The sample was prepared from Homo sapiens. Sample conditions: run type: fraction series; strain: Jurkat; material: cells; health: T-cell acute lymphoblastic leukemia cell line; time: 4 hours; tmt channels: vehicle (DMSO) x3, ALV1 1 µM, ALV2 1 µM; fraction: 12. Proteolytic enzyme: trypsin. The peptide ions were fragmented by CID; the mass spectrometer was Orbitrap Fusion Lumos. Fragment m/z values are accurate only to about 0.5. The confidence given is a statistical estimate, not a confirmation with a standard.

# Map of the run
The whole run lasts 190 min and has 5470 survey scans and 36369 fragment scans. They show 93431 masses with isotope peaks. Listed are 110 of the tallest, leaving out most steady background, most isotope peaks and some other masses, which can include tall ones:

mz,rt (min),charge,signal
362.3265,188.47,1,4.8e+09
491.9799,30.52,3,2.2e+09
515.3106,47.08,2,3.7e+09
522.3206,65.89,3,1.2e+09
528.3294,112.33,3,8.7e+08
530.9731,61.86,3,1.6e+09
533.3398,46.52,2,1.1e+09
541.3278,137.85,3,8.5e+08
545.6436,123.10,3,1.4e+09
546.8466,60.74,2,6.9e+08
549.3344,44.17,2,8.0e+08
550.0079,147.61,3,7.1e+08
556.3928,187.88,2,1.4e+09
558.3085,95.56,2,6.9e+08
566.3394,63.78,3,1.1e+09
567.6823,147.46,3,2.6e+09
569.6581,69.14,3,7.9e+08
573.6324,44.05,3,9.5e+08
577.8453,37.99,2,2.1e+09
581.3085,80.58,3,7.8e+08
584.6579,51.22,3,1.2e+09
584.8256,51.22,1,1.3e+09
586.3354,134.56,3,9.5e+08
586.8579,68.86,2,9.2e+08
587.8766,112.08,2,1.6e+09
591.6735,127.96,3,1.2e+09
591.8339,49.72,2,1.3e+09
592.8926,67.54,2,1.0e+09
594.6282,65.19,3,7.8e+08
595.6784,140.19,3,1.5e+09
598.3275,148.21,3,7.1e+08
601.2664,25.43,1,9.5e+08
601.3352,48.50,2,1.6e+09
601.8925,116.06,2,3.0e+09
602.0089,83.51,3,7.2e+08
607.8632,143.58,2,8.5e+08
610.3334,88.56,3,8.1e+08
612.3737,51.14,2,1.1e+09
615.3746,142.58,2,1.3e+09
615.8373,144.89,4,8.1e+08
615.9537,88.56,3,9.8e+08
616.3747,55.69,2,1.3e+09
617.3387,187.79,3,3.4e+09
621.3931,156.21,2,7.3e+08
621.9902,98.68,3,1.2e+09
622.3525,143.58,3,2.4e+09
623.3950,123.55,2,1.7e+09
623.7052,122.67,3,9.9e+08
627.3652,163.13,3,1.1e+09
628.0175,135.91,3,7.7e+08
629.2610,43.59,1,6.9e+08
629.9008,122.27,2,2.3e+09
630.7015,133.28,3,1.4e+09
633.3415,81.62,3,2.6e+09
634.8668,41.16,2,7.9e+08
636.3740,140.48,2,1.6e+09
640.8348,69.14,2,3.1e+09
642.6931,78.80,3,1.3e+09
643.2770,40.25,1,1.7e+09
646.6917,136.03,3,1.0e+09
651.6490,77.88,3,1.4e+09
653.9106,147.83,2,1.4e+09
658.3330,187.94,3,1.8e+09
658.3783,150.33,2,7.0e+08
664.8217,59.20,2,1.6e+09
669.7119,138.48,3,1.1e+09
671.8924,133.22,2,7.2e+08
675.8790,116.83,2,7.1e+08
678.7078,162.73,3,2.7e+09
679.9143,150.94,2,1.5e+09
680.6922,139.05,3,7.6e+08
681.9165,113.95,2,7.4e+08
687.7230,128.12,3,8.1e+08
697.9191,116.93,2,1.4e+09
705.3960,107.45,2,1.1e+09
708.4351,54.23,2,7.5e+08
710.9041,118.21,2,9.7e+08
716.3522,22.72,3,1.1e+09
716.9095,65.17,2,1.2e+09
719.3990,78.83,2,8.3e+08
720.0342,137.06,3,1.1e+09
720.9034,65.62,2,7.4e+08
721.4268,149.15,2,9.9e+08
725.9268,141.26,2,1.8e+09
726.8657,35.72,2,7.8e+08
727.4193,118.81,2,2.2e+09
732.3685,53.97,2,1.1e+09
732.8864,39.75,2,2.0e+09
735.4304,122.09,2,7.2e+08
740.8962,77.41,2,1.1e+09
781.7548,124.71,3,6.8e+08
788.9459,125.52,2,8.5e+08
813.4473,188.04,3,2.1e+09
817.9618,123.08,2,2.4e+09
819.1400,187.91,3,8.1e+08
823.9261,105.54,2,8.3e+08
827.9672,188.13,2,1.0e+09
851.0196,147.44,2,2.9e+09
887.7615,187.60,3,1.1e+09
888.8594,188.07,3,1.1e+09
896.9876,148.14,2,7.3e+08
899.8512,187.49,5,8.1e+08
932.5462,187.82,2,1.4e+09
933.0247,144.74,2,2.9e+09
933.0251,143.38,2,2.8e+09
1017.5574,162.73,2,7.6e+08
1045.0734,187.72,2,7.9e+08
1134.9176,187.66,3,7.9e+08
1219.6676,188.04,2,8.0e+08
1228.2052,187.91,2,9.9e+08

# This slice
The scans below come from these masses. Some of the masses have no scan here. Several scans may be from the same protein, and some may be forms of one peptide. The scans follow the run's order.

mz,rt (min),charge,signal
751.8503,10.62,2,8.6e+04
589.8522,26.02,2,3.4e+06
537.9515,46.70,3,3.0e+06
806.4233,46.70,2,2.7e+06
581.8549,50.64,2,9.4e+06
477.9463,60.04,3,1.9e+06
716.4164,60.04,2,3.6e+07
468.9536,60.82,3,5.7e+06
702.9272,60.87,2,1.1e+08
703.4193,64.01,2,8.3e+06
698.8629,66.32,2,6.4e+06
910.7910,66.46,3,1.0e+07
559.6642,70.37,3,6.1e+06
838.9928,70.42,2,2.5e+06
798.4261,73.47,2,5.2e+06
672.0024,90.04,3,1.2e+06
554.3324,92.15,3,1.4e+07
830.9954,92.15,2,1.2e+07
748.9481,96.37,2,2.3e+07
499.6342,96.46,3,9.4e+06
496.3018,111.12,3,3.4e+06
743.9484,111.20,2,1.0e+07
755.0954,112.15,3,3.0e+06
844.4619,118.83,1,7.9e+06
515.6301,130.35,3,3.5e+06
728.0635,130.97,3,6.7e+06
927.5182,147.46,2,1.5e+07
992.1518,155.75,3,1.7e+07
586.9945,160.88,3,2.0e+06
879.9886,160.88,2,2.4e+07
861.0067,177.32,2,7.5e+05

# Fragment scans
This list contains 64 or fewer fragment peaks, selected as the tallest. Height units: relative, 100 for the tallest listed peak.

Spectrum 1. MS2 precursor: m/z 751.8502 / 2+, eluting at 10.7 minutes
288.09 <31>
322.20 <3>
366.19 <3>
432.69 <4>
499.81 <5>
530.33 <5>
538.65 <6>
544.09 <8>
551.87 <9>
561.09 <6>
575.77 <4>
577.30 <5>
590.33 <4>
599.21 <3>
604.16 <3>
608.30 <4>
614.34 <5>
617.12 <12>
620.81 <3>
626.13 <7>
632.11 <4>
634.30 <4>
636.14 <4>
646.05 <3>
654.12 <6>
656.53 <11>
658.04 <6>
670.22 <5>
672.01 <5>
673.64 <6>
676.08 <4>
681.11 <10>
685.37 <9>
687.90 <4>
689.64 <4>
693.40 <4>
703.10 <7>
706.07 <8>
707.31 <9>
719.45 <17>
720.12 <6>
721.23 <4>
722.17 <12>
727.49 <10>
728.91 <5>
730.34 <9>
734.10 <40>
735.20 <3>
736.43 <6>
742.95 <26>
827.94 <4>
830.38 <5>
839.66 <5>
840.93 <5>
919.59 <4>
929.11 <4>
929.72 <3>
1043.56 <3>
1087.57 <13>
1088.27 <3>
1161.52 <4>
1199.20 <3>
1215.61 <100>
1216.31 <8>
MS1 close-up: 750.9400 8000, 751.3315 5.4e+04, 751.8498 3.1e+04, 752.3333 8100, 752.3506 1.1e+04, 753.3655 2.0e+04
ID: [TMT6plex]-GEQEQQGTQPGD
Estimated confidence: 0.95
From: Antigen-presenting glycoprotein CD1d (CD1D, P15813)
Interpreted peaks: y3 288.09, b4-NH3 656.53, y7-NH3 685.37, precursor-H2O++ 742.95, y8 830.38, y10 or b8 1087.57, b9 1215.61, y11 1216.31

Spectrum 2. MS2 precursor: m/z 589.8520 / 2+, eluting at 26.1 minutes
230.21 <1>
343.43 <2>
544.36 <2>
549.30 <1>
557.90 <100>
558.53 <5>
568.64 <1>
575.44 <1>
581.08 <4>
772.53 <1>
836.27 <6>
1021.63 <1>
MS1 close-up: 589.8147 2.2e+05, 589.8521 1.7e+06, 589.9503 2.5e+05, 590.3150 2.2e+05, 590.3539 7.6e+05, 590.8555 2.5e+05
ID: [TMT6plex]-INM[Oxidation]AGAK[TMT6plex]
Estimated confidence: 0.80
Competing matches: [TMT6plex]-LNM[Oxidation]AGAK[TMT6plex] - 0.10
I/L variants: identical fragment masses.
From: G2/mitotic-specific cyclin-B1 (CCNB1, P14635) (or a close relative)
Interpreted peaks (first sequence): y4-NH3 558.53, precursor-H2O++ 581.08, y6 836.27

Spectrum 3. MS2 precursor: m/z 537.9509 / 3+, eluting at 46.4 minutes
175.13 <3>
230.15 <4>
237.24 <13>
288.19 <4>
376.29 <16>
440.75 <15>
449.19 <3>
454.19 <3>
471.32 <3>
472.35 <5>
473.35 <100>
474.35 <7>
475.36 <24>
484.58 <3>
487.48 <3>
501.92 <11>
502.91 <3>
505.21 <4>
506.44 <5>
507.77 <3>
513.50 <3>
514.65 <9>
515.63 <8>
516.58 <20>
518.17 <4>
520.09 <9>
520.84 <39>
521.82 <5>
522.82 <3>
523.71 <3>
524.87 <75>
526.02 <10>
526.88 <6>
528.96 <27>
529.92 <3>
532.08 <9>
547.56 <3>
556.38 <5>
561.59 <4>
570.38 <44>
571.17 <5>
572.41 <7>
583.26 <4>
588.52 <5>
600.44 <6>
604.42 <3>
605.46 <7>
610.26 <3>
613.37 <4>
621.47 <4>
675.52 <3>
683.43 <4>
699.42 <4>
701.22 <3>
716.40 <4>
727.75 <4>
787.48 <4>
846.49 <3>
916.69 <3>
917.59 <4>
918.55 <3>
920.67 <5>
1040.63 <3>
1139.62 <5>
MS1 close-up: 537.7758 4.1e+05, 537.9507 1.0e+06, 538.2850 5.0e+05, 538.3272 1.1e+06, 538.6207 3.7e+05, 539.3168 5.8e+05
ID: [TMT6plex]-FM[Oxidation]QNNC[Carbamidomethyl]VPK[TMT6plex]
Estimated confidence: 0.95
From: G2/mitotic-specific cyclin-B1 (CCNB1, P14635)
Interpreted peaks: y2++ 237.24, y1 376.29, b5++ 440.75, y2 473.35, y2 iso1 474.35, b6++ 520.84, precursor-H2O+++ 532.08, b7++ 570.38, y3 572.41, y5 846.49, b6 1040.63, b7 1139.62

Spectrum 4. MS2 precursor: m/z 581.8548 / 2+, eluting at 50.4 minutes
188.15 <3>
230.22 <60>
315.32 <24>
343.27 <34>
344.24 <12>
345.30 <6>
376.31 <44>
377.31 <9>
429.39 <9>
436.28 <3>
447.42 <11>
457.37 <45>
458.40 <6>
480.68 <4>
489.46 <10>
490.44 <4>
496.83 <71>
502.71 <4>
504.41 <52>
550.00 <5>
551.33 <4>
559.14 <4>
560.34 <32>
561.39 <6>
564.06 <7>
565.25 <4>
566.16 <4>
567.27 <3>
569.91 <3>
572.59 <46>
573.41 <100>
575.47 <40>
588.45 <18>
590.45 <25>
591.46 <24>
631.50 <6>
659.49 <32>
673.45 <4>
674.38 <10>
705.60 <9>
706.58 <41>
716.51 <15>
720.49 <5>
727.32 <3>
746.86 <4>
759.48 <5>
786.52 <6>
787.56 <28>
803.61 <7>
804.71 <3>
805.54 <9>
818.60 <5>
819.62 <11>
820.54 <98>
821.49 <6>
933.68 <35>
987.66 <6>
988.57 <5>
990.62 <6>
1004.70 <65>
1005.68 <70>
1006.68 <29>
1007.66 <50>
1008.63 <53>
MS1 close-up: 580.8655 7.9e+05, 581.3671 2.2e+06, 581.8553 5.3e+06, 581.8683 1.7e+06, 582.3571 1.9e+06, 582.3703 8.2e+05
ID: [TMT6plex]-INMAGAK[TMT6plex]
Estimated confidence: 0.90
Competing matches: [TMT6plex]-LNMAGAK[TMT6plex] - 0.10
I/L variants: identical fragment masses.
From: G2/mitotic-specific cyclin-B1 (CCNB1, P14635) (or a close relative)
Interpreted peaks (first sequence): a1 315.32, b1 343.27, y1 376.31, y1 iso1 377.31, a2 or y2-H2O 429.39, y2 447.42, b2 457.37, b2 iso1 458.40, y3 504.41, a3 560.34, y4 575.47, b3 588.45, a4 631.50, b4 659.49, y5 706.58, b5 716.51, a6 759.48, b6 787.56, y6-NH3 803.61, y6-NH3 iso1 804.71, y6 820.54, y6 iso1 821.49

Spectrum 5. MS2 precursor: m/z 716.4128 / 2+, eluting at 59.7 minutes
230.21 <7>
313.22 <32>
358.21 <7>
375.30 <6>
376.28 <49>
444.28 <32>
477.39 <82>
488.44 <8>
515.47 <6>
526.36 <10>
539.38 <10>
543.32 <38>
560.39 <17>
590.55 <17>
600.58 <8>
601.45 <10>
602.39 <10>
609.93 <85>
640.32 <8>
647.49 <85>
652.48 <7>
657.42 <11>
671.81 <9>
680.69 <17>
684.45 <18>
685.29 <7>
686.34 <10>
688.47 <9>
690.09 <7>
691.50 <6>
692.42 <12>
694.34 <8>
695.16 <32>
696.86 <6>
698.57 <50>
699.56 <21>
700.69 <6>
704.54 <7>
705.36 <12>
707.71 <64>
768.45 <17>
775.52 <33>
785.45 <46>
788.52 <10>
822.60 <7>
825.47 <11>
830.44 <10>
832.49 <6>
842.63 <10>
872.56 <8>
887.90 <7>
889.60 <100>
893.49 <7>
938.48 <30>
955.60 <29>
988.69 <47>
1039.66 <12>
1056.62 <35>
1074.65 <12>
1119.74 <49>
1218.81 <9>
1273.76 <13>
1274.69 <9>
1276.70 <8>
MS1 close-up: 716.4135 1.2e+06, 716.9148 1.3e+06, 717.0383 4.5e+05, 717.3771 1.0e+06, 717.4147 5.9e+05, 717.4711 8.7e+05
ID: NVVMVNQGLTK[TMT6plex]
Estimated confidence: 0.99
From: G2/mitotic-specific cyclin-B1 (CCNB1, P14635)
Interpreted peaks: b3 313.22, y1 376.28, b4 444.28, y2 477.39, b5-NH3 526.36, b5 543.32, y8++ 560.39, y3 590.55, y9++ 609.93, b6-NH3 640.32, y4 647.49, b6 657.42, precursor-H2O++ 707.71, b7-NH3 768.45, y5 775.52, b7 785.45, b8-NH3 825.47, y6-NH3 872.56, y6 889.60, b9 955.60, y7 988.69, b10-NH3 1039.66, b10 1056.62, y8 1119.74, y9 1218.81

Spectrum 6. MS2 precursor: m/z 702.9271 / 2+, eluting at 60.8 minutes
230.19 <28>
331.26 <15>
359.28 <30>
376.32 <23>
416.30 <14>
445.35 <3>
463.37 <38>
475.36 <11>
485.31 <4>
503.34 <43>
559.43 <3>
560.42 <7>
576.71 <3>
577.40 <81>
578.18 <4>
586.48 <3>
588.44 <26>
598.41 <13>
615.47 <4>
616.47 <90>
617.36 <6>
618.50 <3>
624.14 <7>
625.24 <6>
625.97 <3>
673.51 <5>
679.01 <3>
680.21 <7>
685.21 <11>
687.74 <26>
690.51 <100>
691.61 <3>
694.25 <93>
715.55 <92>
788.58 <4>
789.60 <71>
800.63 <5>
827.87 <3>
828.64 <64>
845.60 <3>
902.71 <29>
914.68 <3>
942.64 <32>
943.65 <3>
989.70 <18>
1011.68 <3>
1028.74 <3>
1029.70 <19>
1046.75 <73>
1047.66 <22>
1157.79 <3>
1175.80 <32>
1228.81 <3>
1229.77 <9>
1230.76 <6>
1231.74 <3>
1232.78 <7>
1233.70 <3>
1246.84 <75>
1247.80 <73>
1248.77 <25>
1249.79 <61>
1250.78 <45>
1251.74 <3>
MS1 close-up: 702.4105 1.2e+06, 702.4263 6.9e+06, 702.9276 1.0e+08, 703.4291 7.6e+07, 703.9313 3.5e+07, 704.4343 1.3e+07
ID: [TMT6plex]-EGSLVINSK[TMT6plex]
Estimated confidence: 0.99
From: FACT complex subunit SPT16 (SUPT16H, Q9Y5B9)
Interpreted peaks: a1 331.26, b1 359.28, y1 376.32, b2 416.30, y2-H2O 445.35, y2 463.37, a3 475.36, b3-H2O 485.31, b3 503.34, y3-H2O 559.43, y3-NH3 560.42, y3 577.40, a4 588.44, b4-H2O 598.41, b4 616.47, b4 iso1 617.36, y4-NH3 673.51, y4 690.51, y4 iso1 691.61, precursor-H2O++ 694.25, b5 715.55, y5 789.60, a6 800.63, b6 828.64, y6 902.71, a7 914.68, b7 942.64, b7 iso1 943.65, y7 989.70, b8-H2O 1011.68, y8-H2O 1028.74, b8 1029.70, y8 1046.75, y8 iso1 1047.66

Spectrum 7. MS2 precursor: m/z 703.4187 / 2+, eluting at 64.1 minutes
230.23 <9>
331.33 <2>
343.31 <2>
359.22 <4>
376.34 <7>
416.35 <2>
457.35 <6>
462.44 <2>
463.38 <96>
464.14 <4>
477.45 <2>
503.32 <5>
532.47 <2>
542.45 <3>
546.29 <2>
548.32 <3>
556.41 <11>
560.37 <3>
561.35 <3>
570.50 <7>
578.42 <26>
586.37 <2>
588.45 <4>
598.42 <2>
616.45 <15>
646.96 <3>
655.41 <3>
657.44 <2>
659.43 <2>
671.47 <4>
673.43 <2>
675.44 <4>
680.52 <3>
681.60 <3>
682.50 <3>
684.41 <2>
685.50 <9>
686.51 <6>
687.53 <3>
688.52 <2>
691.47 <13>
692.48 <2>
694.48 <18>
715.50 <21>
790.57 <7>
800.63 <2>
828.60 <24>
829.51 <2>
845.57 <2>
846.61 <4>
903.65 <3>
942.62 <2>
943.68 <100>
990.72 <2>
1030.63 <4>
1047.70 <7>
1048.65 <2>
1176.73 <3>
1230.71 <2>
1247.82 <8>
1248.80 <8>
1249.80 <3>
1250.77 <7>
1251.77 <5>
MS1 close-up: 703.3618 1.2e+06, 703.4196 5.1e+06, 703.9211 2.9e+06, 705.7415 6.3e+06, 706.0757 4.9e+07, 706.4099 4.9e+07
Against scan 6, the neutral mass is about 0.98 Da heavier. Shared peaks include that scan's b1, b2, b3, b4, b5, b6, y1 and y2.
ID: [TMT6plex]-EGSLVIN[Deamidated]SK[TMT6plex]
Estimated confidence: 0.99
From: FACT complex subunit SPT16 (SUPT16H, Q9Y5B9)
Interpreted peaks: a1 331.33, b1 359.22, y1 376.34, b2 416.35, y2 463.38, b3 503.32, y3-H2O 560.37, y3 578.42, a4 588.45, b4-H2O 598.42, b4 616.45, y4-H2O 673.43, y4 691.47, y4 iso1 692.48, precursor-H2O++ 694.48, b5 715.50, y5 790.57, b6 828.60, b6 iso1 829.51, y6 903.65, b7 943.68, y8 1047.70, y8 iso1 1048.65

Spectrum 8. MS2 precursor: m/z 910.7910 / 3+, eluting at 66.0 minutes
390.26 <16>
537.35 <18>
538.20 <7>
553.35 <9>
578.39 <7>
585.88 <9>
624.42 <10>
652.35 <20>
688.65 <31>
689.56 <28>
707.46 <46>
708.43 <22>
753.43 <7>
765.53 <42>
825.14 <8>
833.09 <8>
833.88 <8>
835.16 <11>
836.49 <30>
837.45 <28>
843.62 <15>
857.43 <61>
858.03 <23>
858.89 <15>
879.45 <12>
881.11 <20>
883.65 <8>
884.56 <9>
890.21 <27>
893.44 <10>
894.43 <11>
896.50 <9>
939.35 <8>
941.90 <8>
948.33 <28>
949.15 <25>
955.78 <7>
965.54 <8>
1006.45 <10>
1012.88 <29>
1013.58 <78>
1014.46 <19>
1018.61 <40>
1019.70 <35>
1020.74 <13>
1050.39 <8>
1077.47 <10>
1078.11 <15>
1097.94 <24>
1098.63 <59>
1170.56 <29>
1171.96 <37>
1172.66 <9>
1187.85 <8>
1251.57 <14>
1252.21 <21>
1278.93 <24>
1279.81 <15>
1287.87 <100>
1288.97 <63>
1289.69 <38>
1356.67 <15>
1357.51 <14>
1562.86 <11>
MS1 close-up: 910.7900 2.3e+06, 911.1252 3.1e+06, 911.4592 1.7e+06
ID: [TMT6plex]-C[Carbamidomethyl]FPSDETC[Carbamidomethyl]EK[TMT6plex]PVDETTK[TMT6plex]
Estimated confidence: 0.99
From: WD repeat-containing protein 44 (WDR44, Q5JSH3)
Interpreted peaks: b1 390.26, b2 537.35, b2 iso1 538.20, y3 578.39, y8++ 688.65, y4 707.46, y4 iso1 708.43, y9++ 753.43, y10++ 833.09, b5 836.49, y11++ 883.65, b11-H2O++ 896.50, y12++ 948.33, b6 965.54, b13++ 1012.88, y7 1018.61, b14++ 1077.47, y15++ 1097.94

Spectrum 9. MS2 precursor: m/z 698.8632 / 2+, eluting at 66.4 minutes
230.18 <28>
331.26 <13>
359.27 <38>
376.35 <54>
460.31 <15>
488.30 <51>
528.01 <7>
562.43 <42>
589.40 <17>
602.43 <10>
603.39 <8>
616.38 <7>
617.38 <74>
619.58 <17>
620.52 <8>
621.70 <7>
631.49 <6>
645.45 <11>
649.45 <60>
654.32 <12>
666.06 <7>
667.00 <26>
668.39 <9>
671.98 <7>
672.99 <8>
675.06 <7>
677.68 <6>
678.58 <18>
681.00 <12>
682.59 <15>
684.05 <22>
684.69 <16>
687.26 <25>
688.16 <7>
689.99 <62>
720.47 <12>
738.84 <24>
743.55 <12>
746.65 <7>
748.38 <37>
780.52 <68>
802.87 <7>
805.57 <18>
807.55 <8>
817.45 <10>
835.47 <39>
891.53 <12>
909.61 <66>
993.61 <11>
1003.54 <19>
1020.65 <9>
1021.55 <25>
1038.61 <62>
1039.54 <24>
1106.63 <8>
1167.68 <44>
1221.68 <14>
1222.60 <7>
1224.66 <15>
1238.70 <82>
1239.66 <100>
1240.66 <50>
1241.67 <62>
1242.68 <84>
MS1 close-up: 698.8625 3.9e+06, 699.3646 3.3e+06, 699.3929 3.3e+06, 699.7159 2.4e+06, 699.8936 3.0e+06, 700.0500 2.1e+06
ID: [TMT6plex]-EEEMSWK[TMT6plex]
Estimated confidence: 0.99
From: BRISC and BRCA1-A complex member 1 (BABAM1, Q9NWV8)
Interpreted peaks: a1 331.26, b1 359.27, y1 376.35, a2 460.31, b2 488.30, y2 562.43, a3 589.40, b3 617.38, y3-H2O 631.49, y3 649.45, precursor-H2O++ 689.99, b4 748.38, y4 780.52, b5-H2O 817.45, b5 835.47, y5-H2O 891.53, y5 909.61, b6-H2O 1003.54, y6-H2O 1020.65, b6 1021.55, y6 1038.61, y6 iso1 1039.54

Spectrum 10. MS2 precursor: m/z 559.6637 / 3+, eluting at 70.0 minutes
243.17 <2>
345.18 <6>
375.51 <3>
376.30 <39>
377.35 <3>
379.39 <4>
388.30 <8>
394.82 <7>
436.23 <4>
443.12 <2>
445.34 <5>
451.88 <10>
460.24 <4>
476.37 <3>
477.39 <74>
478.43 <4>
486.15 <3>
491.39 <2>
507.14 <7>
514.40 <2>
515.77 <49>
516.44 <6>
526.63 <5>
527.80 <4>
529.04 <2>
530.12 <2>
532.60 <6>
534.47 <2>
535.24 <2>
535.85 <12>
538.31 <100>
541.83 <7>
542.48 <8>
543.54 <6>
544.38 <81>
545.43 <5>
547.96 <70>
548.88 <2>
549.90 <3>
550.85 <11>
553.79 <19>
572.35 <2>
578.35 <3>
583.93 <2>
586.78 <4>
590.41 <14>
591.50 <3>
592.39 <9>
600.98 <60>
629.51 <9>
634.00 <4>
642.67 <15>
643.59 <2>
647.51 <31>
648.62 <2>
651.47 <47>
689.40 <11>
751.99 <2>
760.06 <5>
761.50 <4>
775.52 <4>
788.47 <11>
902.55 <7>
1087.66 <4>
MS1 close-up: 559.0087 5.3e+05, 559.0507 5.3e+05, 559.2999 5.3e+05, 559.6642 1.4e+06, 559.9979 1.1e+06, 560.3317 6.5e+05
Relative to scan 5, the neutral mass is about 245.16 Da heavier. Recurring here: scan 5's y1, y2, y3, y4 and y5. Moved by the same mass: scan 5's b4 to 689.40, b5 to 788.47, b6 to 902.55.
ID: [TMT6plex]-NVVM[Oxidation]VNQGLTK[TMT6plex]
Estimated confidence: 0.99
From: G2/mitotic-specific cyclin-B1 (CCNB1, P14635)
Interpreted peaks: y1 376.30, y1 iso1 377.35, y5++ 388.30, b5++ 394.82, y6++ 445.34, b6++ 451.88, y2 477.39, y2 iso1 478.43, a3 514.40, b7++ 515.77, b3 542.48, b8++ 544.38, precursor-H2O+++ 553.79, y3 590.41, y3 iso1 591.50, b9++ 600.98, y4-H2O 629.51, b10-H2O++ 642.67, y4 647.51, y4 iso1 648.62, b10++ 651.47, b4 689.40, y5 775.52, b5 788.47, b6 902.55, b8 1087.66

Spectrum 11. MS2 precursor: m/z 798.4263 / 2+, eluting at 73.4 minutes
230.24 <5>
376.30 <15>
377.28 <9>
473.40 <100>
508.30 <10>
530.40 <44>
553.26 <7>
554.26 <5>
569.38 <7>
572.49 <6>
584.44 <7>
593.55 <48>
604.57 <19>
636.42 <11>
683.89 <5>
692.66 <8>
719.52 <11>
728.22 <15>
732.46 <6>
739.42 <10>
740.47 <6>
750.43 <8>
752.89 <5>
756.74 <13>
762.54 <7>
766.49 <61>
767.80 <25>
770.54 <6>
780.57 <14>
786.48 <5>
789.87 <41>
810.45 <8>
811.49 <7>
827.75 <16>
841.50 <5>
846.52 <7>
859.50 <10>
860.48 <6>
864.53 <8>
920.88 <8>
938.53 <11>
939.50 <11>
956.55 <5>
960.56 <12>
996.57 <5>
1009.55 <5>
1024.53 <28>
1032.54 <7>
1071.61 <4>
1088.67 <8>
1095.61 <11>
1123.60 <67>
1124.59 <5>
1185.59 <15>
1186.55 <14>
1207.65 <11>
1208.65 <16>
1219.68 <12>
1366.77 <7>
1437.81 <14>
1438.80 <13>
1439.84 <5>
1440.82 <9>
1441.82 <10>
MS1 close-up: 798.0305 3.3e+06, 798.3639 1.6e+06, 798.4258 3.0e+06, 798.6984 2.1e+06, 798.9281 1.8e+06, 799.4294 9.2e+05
Compared with scan 3, the neutral mass is about 15.99 Da lighter. The peaks in common include that scan's y1, y2 and y3. Moved by the same mass: scan 3's b6 to 1024.53, b7 to 1123.60.
ID: [TMT6plex]-FMQNNC[Carbamidomethyl]VPK[TMT6plex]
Estimated confidence: 0.99
From: G2/mitotic-specific cyclin-B1 (CCNB1, P14635)
Interpreted peaks: y1 376.30, b1 377.28, y2 473.40, b2 508.30, y3 572.49, b3 636.42, b4 750.43, precursor-H2O++ 789.87, b5 864.53, y6 960.56, a6 996.57, b6 1024.53, y7-NH3 1071.61, y7 1088.67, a7 1095.61, b7 1123.60, b7 iso1 1124.59, y8 1219.68

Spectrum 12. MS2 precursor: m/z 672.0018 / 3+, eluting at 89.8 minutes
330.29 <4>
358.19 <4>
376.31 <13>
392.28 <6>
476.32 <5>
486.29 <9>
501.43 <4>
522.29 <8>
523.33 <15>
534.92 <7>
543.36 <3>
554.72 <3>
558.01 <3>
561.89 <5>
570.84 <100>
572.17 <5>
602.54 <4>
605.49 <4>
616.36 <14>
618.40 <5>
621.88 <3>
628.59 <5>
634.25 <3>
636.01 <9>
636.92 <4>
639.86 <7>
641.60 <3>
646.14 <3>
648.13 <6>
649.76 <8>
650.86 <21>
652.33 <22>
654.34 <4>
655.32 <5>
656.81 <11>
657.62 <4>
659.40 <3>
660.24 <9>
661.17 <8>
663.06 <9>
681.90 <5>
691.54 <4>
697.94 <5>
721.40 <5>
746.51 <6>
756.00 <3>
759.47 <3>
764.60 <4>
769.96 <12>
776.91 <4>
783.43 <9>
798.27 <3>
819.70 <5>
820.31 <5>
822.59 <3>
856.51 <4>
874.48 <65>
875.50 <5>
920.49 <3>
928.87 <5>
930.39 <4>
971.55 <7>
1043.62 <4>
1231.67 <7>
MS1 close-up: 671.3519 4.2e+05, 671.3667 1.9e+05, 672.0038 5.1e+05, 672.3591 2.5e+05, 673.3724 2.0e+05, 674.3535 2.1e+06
ID: [TMT6plex]-AELESDPPYMEM[Oxidation]K[TMT6plex]
Estimated confidence: 0.99
From: Centrosome and spindle pole-associated protein 1 (CSPP1, Q1MSJ5)
Interpreted peaks: y1 376.31, y4++ 392.28, b7++ 486.29, y6++ 522.29, y2 523.33, b8++ 534.92, b3 543.36, y7++ 570.84, b9++ 616.36, y3 652.33, y9-H2O++ 663.06, b10++ 681.90, b11++ 746.51, b5 759.47, y4 783.43, b6-H2O 856.51, b6 874.48, b6 iso1 875.50, b7 971.55, y6 1043.62, b9 1231.67

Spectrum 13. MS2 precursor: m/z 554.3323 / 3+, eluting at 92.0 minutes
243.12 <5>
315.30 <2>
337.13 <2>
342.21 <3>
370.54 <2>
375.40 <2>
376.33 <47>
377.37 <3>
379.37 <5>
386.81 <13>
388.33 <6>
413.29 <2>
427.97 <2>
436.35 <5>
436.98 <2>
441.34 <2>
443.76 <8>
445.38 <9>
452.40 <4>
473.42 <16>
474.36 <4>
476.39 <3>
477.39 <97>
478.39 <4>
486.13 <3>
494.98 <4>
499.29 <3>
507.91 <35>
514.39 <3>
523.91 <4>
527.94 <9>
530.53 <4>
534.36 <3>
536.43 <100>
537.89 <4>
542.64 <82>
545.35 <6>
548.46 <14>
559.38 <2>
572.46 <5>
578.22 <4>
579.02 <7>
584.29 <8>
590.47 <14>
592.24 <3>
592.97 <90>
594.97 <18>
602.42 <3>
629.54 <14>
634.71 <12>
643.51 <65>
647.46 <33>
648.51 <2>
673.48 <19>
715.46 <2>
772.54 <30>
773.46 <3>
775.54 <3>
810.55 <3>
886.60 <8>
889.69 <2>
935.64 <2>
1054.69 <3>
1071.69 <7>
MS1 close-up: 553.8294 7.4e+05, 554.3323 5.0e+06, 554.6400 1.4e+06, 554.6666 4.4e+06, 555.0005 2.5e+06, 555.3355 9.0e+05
Against scan 5, the neutral mass is about 229.16 Da heavier. Recurring here: that scan's y1, y2, y3, y4, y5 and y6. Moved by the same mass: that scan's b4 to 673.48, b5 to 772.54, b6 to 886.60.
ID: [TMT6plex]-NVVMVNQGLTK[TMT6plex]
Estimated confidence: 0.99
From: G2/mitotic-specific cyclin-B1 (CCNB1, P14635)
Interpreted peaks: y1 376.33, y1 iso1 377.37, b5++ 386.81, y5++ 388.33, y6++ 445.38, y2 477.39, y2 iso1 478.39, y7++ 494.98, b7++ 507.91, a3 514.39, b8++ 536.43, precursor-H2O+++ 548.46, y3-H2O 572.46, y3 590.47, b9++ 592.97, y4-H2O 629.54, b10-H2O++ 634.71, b10++ 643.51, y4 647.46, y4 iso1 648.51, b4 673.48, b5 772.54, b5 iso1 773.46, y5 775.54, b6 886.60, y6 889.69, b8 1071.69

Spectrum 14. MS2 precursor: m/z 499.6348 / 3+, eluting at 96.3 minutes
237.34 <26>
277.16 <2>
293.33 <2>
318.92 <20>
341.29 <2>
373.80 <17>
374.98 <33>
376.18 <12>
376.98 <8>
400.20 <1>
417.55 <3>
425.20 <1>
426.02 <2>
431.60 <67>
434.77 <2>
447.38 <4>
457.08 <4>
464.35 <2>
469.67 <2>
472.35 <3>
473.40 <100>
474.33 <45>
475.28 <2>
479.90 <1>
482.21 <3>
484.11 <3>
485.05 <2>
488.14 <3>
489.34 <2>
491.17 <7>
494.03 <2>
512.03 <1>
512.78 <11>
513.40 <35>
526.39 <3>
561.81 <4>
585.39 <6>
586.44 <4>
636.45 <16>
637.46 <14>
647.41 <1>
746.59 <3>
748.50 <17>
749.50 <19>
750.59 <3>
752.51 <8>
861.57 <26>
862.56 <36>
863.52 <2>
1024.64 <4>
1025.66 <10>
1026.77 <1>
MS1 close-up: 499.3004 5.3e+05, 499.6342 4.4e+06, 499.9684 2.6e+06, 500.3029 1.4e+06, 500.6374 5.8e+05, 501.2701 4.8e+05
ID: [TMT6plex]-NQIYIYPK[TMT6plex]
Estimated confidence: 0.99
From: Dedicator of cytokinesis protein 10 (DOCK10, Q96BY6)
Interpreted peaks: y2++ 237.34, y3++ 318.92, b4++ 374.98, b5++ 431.60, y5++ 457.08, b2 472.35, y2 473.40, b6++ 512.78, y6++ 513.40, b3 585.39, y3 636.45, b4 748.50, y4 749.50, y4 iso1 750.59, b5 861.57, b6 1024.64, y6 1025.66, y6 iso1 1026.77

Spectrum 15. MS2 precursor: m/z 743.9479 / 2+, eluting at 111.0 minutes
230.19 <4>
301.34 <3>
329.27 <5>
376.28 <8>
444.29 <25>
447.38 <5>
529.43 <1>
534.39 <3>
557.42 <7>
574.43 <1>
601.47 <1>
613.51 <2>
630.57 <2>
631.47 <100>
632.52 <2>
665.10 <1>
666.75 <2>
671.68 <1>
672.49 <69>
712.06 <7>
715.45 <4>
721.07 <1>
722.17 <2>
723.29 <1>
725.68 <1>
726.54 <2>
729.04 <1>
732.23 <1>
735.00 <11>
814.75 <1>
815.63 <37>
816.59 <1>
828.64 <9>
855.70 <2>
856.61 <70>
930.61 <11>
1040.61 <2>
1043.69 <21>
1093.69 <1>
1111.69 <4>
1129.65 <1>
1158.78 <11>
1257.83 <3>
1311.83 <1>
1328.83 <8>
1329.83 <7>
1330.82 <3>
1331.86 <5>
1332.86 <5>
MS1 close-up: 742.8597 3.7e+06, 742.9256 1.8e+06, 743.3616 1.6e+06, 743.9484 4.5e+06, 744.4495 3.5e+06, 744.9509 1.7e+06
ID: [TMT6plex]-VDLDAIPSAK[TMT6plex]
Estimated confidence: 0.99
From: Centrosome and spindle pole-associated protein 1 (CSPP1, Q1MSJ5)
Interpreted peaks: a1 301.34, b1 329.27, y1 376.28, b2 444.29, y2 447.38, a3 529.43, y3 534.39, b3 557.42, y4-H2O 613.51, y4 631.47, y4 iso1 632.52, b4 672.49, a5 715.45, y5-H2O 726.54, precursor-H2O++ 735.00, y6 815.63, y6 iso1 816.59, a6 828.64, b6 856.61, y7 930.61, b8 1040.61, y8 1043.69, b9-H2O 1093.69, b9 1111.69, y9 1158.78

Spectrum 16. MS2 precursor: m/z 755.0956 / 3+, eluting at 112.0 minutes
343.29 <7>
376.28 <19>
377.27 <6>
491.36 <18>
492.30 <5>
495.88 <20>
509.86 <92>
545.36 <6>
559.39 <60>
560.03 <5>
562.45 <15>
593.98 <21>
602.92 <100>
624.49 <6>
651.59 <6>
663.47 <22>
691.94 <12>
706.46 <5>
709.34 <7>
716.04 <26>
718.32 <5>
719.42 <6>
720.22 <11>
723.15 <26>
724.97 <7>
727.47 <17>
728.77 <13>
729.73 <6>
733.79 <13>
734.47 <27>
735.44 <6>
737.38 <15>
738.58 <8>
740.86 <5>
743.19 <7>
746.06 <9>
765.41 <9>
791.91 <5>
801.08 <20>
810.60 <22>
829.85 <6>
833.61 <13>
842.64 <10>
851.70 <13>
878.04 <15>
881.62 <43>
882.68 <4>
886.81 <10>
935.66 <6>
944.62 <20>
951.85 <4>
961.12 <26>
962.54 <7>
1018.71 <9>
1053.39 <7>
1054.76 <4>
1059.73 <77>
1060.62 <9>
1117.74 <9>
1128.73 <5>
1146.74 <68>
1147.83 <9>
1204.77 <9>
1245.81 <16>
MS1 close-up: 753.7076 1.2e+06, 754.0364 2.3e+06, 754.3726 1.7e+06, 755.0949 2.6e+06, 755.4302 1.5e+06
ID: [TMT6plex]-LPALGEAHVSPEVATADK[TMT6plex]
Estimated confidence: 0.99
From: PHD and RING finger domain-containing protein 1 (PHRF1, Q9P1Y6)
Interpreted peaks: b1 343.29, y1 376.28, y1 iso1 377.27, y2 491.36, y2 iso1 492.30, b8++ 509.86, y3-NH3 545.36, b9++ 559.39, y3 562.45, b10-H2O++ 593.98, b10++ 602.92, b4 624.49, b11++ 651.59, y4 663.47, y11++ 691.94, b12++ 716.04, y12++ 727.47, y5 734.47, y5 iso1 735.44, b13++ 765.41, b14++ 801.08, b6 810.60, y6 833.61, b15-H2O++ 842.64, b15++ 851.70, b16-H2O++ 878.04, b7 881.62, b7 iso1 882.68, b17-H2O++ 935.66, b17++ or y7-H2O 944.62, y17++ 961.12, y7 962.54, b8 1018.71, y8 1059.73, y8 iso1 1060.62, b9 1117.74, y9-H2O 1128.73, y9 1146.74, y9 iso1 1147.83, b10 1204.77, y10 1245.81

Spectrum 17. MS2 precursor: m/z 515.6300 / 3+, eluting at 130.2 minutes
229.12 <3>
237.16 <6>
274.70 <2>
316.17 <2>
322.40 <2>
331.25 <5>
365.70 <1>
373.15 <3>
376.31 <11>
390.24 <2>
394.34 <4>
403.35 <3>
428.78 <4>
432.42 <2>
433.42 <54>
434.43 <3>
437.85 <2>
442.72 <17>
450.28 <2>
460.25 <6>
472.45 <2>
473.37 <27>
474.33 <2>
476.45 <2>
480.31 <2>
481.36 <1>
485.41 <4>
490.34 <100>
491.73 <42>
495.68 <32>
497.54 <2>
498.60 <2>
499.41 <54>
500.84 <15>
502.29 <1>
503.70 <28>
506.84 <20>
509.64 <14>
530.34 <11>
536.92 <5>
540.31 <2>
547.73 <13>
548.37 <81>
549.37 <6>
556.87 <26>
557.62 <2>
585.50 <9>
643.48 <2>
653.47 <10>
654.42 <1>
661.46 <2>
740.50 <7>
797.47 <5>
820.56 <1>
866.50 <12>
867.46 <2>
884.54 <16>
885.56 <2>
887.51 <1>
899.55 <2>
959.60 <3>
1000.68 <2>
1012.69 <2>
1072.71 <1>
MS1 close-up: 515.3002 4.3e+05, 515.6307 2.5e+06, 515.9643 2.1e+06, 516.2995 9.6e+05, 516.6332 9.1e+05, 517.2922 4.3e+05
ID: [TMT6plex]-YFLSGSLDGK[TMT6plex]
Estimated confidence: 0.99
From: WD repeat-containing protein 44 (WDR44, Q5JSH3)
Interpreted peaks: y3++ 274.70, y4++ 331.25, y1 376.31, y6-H2O++ 394.34, y6++ 403.35, y2 433.42, y2 iso1 434.43, y7-H2O++ 437.85, b6++ 442.72, b7-H2O++ 490.34, b7++ 499.41, y8++ 503.70, precursor-H2O+++ 509.64, y3-H2O 530.34, b2 540.31, b8-H2O++ 547.73, y3 548.37, y3 iso1 549.37, b8++ 556.87, b9++ 585.50, b3 653.47, b3 iso1 654.42, b4 740.50, b5 797.47, b6-H2O 866.50, b6-H2O iso1 867.46, b6 884.54, b6 iso1 885.56

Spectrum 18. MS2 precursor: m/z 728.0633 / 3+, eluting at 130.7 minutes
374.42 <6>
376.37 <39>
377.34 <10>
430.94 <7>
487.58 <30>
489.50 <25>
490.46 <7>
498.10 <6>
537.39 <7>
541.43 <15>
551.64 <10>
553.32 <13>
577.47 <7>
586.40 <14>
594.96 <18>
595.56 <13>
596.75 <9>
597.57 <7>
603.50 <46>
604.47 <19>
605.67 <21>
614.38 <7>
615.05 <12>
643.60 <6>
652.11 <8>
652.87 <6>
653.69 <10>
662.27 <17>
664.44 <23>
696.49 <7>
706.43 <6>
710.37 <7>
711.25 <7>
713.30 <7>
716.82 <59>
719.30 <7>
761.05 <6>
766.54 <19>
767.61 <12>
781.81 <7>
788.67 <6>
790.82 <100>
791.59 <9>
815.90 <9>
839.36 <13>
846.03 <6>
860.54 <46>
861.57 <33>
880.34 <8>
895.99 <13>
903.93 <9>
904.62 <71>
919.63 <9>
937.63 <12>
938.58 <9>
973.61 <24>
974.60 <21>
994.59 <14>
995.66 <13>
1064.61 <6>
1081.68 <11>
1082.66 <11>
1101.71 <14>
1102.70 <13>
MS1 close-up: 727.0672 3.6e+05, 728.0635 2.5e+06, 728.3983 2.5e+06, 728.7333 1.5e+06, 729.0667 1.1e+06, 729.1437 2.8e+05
ID: [TMT6plex]-C[Carbamidomethyl]YPPIIQSGGNYNLK[TMT6plex]
Estimated confidence: 0.99
From: FACT complex subunit SPT16 (SUPT16H, Q9Y5B9)
Interpreted peaks: y1 376.37, y1 iso1 377.34, y2 489.50, y2 iso1 490.46, y7++ 498.10, y8++ 541.43, b7++ 551.64, b2 553.32, b8++ 594.96, y3 603.50, y3 iso1 604.47, y9++ 605.67, b9-H2O++ 614.38, b10++ 652.11, y10++ 662.27, y4 766.54, y4 iso1 767.61, b12++ 790.82, b5 860.54, y6-H2O 919.63, y6 937.63, y6 iso1 938.58, b6 973.61, y7 994.59, y8-NH3 1064.61, y8 1081.68, b7 1101.71

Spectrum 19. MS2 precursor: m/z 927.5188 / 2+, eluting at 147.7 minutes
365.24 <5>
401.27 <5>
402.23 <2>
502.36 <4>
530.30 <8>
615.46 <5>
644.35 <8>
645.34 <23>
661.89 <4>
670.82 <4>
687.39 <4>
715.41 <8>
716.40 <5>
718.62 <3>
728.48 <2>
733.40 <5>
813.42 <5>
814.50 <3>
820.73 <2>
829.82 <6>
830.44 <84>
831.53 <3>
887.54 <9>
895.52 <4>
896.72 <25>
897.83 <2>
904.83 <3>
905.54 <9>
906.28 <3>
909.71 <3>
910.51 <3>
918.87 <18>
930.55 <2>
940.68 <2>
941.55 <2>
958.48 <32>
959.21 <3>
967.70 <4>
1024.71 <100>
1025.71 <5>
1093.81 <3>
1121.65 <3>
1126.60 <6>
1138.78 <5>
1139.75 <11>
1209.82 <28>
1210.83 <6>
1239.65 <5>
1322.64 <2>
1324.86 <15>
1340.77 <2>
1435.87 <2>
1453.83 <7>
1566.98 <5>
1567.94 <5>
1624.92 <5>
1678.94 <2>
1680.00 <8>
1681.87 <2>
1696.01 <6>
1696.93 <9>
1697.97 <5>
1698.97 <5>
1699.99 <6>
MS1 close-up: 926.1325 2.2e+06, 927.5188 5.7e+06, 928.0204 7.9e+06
ID: [TMT6plex]-GNENAN[Deamidated]GAPAITLLIR
Estimated confidence: 0.90
Competing matches: [TMT6plex]-GNEN[Deamidated]ANGAPAITLLIR - 0.10
Same sequence; the site is what is uncertain.
From: FACT complex subunit SPT16 (SUPT16H, Q9Y5B9)
Interpreted peaks (first sequence): a3 502.36, b3 530.30, y5 615.46, b4 644.35, a5 687.39, b5 715.41, b5 iso1 716.40, y6 728.48, b6-NH3 813.42, b6-NH3 iso1 814.50, b6 830.44, b6 iso1 831.53, b7 887.54, y8 896.72, y8 iso1 897.83, precursor-H2O++ 918.87, a8 930.55, b8-NH3 941.55, b8 958.48, y9 967.70, y10 1024.71, y10 iso1 1025.71, y11-H2O 1121.65, b10 1126.60, y11 1139.75, b11 1239.65, b12-H2O 1322.64, y13 1324.86, b12 1340.77, b14 1566.98, b15 1680.00

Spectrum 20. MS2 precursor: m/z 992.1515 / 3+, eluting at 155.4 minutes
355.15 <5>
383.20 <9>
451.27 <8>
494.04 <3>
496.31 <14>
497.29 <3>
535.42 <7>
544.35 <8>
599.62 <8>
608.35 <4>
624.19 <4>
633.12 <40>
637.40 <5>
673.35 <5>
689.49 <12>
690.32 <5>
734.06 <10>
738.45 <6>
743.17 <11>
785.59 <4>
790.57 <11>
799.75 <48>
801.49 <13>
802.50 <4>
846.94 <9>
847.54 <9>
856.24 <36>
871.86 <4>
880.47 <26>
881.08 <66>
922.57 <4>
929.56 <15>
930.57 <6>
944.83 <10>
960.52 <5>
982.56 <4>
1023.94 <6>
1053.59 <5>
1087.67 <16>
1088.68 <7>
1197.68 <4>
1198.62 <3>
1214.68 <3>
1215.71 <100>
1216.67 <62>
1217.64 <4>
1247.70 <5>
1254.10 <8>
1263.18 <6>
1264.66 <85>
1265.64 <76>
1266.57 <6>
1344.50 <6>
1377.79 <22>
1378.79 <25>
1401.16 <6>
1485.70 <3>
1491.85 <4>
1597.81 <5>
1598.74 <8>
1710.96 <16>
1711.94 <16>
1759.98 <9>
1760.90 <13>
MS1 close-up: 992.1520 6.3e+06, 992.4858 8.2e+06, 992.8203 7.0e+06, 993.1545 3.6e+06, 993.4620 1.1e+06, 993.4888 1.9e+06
ID: [TMT6plex]-GEQEQQGTQPGDILPNADETWYLR
Estimated confidence: 0.99
From: Antigen-presenting glycoprotein CD1d (CD1D, P15813)
Interpreted peaks: y3 451.27, b3 544.35, y10++ 633.12, y4 637.40, b4 673.35, y11++ 689.49, b12-H2O++ 734.06, y5 738.45, b12++ 743.17, b13-H2O++ 790.57, b13++ 799.75, b5 801.49, b5 iso1 802.50, b14-H2O++ 846.94, b14++ 856.24, y15++ 880.47, b6 929.56, b6 iso1 930.57, y16++ 944.83, y7 982.56, y8 1053.59, b8 or y19++ 1087.67, b9-H2O 1197.68, b9 1215.71, b9 iso1 1216.67, y10-NH3 1247.70, y10 1264.66, y10 iso1 1265.64, y11 1377.79, b13 1597.81, b14 1710.96, b14 iso1 1711.94, y15 1759.98

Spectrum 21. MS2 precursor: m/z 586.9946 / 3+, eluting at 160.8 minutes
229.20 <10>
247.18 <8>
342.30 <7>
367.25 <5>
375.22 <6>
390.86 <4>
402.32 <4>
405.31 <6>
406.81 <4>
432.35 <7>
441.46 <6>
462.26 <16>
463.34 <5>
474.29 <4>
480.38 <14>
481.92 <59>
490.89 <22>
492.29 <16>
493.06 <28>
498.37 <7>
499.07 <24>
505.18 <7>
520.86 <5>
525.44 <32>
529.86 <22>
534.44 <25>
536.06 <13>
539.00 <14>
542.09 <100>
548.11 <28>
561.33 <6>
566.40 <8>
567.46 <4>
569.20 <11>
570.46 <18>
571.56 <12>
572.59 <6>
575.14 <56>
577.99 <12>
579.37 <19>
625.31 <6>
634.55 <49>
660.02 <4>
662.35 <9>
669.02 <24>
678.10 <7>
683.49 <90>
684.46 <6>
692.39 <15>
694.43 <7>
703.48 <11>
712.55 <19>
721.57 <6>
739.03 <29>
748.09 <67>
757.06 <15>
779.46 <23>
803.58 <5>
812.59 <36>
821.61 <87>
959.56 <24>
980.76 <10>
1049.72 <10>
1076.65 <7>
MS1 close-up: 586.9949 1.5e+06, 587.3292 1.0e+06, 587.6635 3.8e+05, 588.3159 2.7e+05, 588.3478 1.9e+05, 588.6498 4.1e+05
ID: [TMT6plex]-ATPALPTVSISSSAEV
Estimated confidence: 0.99
From: Dedicator of cytokinesis protein 10 (DOCK10, Q96BY6)
Interpreted peaks: y2-H2O 229.20, y2 247.18, b2 402.32, y4 405.31, y5-H2O 474.29, b8-H2O++ 481.92, b8++ 490.89, y5 492.29, b9-H2O++ 525.44, b9++ 534.44, y6-H2O 561.33, b4 570.46, y6 579.37, b11++ 634.55, b12-H2O++ 669.02, b12++ 678.10, b5 683.49, b5 iso1 684.46, y7 692.39, b13-H2O++ 712.55, b13++ 721.57, b14-H2O++ 748.09, b14++ 757.06, y8 779.46, b15-H2O++ 812.59, b15++ 821.61, b8 980.76, b9-H2O 1049.72, y11 1076.65

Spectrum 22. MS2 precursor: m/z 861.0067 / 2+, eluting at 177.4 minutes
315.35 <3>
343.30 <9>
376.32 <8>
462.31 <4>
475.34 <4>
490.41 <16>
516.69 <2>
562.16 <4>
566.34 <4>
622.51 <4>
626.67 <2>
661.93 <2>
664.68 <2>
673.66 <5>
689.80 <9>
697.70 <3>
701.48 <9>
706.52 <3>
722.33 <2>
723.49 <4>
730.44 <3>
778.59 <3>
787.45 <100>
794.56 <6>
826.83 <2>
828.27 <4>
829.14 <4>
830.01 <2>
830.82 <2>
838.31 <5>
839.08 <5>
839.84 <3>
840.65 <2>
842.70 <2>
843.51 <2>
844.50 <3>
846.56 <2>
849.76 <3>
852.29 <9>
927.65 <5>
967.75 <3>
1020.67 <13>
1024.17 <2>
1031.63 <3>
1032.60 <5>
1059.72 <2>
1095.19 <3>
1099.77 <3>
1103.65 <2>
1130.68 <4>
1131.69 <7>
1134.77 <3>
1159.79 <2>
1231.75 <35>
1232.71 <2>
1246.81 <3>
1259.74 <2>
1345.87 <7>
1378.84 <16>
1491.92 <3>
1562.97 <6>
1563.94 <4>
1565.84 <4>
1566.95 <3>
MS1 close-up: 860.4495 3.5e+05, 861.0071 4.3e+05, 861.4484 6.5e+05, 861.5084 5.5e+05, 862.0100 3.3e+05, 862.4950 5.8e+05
ID: [TMT6plex]-IFPNPEATFVK[TMT6plex]
Estimated confidence: 0.99
From: FACT complex subunit SPT16 (SUPT16H, Q9Y5B9)
Interpreted peaks: a1 315.35, b1 343.30, y1 376.32, y2 475.34, b2 490.41, y3 622.51, y10++ 689.80, b4 701.48, y4-NH3 706.52, y4 723.49, y5 794.56, precursor-H2O++ 852.29, b6 927.65, y7 1020.67, b8 1099.77, y8 1134.77, y9 1231.75, y9 iso1 1232.71, b9 1246.81, b10 1345.87, y10 1378.84

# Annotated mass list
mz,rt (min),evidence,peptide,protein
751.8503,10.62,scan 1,[TMT6plex]-GEQEQQGTQPGD,CD1D
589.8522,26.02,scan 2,[TMT6plex]-INM[Oxidation]AGAK[TMT6plex] (I or L uncertain),CCNB1 (or a close relative)
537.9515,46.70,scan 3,[TMT6plex]-FM[Oxidation]QNNC[Carbamidomethyl]VPK[TMT6plex],CCNB1
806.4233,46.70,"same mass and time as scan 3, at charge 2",[TMT6plex]-FM[Oxidation]QNNC[Carbamidomethyl]VPK[TMT6plex],CCNB1
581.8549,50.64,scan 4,[TMT6plex]-INMAGAK[TMT6plex],CCNB1 (or a close relative)
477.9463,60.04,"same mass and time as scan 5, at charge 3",NVVMVNQGLTK[TMT6plex],CCNB1
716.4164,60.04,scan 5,NVVMVNQGLTK[TMT6plex],CCNB1
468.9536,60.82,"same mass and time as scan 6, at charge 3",[TMT6plex]-EGSLVINSK[TMT6plex],SUPT16H
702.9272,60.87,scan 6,[TMT6plex]-EGSLVINSK[TMT6plex],SUPT16H
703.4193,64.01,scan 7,[TMT6plex]-EGSLVIN[Deamidated]SK[TMT6plex],SUPT16H
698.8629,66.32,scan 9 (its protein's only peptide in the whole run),[TMT6plex]-EEEMSWK[TMT6plex],BABAM1 (rests on one peptide)
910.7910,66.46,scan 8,[TMT6plex]-C[Carbamidomethyl]FPSDETC[Carbamidomethyl]EK[TMT6plex]PVDETTK[TMT6plex],WDR44
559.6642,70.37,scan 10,[TMT6plex]-NVVM[Oxidation]VNQGLTK[TMT6plex],CCNB1
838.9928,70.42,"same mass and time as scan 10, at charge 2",[TMT6plex]-NVVM[Oxidation]VNQGLTK[TMT6plex],CCNB1
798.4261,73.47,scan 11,[TMT6plex]-FMQNNC[Carbamidomethyl]VPK[TMT6plex],CCNB1
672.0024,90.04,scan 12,[TMT6plex]-AELESDPPYMEM[Oxidation]K[TMT6plex],CSPP1
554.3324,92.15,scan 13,[TMT6plex]-NVVMVNQGLTK[TMT6plex],CCNB1
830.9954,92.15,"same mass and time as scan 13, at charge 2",[TMT6plex]-NVVMVNQGLTK[TMT6plex],CCNB1
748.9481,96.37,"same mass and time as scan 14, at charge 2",[TMT6plex]-NQIYIYPK[TMT6plex],DOCK10
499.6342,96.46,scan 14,[TMT6plex]-NQIYIYPK[TMT6plex],DOCK10
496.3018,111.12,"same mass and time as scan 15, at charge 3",[TMT6plex]-VDLDAIPSAK[TMT6plex],CSPP1
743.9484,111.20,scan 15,[TMT6plex]-VDLDAIPSAK[TMT6plex],CSPP1
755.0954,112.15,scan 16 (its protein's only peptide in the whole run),[TMT6plex]-LPALGEAHVSPEVATADK[TMT6plex],PHRF1 (rests on one peptide)
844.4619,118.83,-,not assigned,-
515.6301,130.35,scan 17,[TMT6plex]-YFLSGSLDGK[TMT6plex],WDR44
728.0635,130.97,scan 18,[TMT6plex]-C[Carbamidomethyl]YPPIIQSGGNYNLK[TMT6plex],SUPT16H
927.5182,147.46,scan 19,[TMT6plex]-GNENAN[Deamidated]GAPAITLLIR (site uncertain),SUPT16H
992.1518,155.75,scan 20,[TMT6plex]-GEQEQQGTQPGDILPNADETWYLR,CD1D
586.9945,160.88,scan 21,[TMT6plex]-ATPALPTVSISSSAEV,DOCK10
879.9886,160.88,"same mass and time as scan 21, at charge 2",[TMT6plex]-ATPALPTVSISSSAEV,DOCK10
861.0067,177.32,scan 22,[TMT6plex]-IFPNPEATFVK[TMT6plex],SUPT16H

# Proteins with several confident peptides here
- Scans 1 and 20: 2 peptides of Antigen-presenting glycoprotein CD1d (CD1D, P15813). These scans cover residues 241-264 of its 335 residues.
- Scans 2, 3, 4, 5, 10, 11 and 13: 3 peptides of G2/mitotic-specific cyclin-B1 (CCNB1, P14635). These scans cover residues 19-25, 233-241 and 386-396 of its 433 residues. 1 of the peptides could also come from a close relative.
- Scans 6, 7, 18, 19 and 22: 4 peptides of FACT complex subunit SPT16 (SUPT16H, Q9Y5B9). These scans cover residues 93-108, 242-256, 358-366 and 586-596 of its 1047 residues.
- Scans 8 and 17: 2 peptides of WD repeat-containing protein 44 (WDR44, Q5JSH3). These scans cover residues 140-156 and 662-671 of its 913 residues.
- Scans 12 and 15: 2 peptides of Centrosome and spindle pole-associated protein 1 (CSPP1, Q1MSJ5). These scans cover residues 57-69 and 1067-1076 of its 1256 residues.
- Scans 14 and 21: 2 peptides of Dedicator of cytokinesis protein 10 (DOCK10, Q96BY6). These scans cover residues 673-680 and 2171-2186 of its 2186 residues.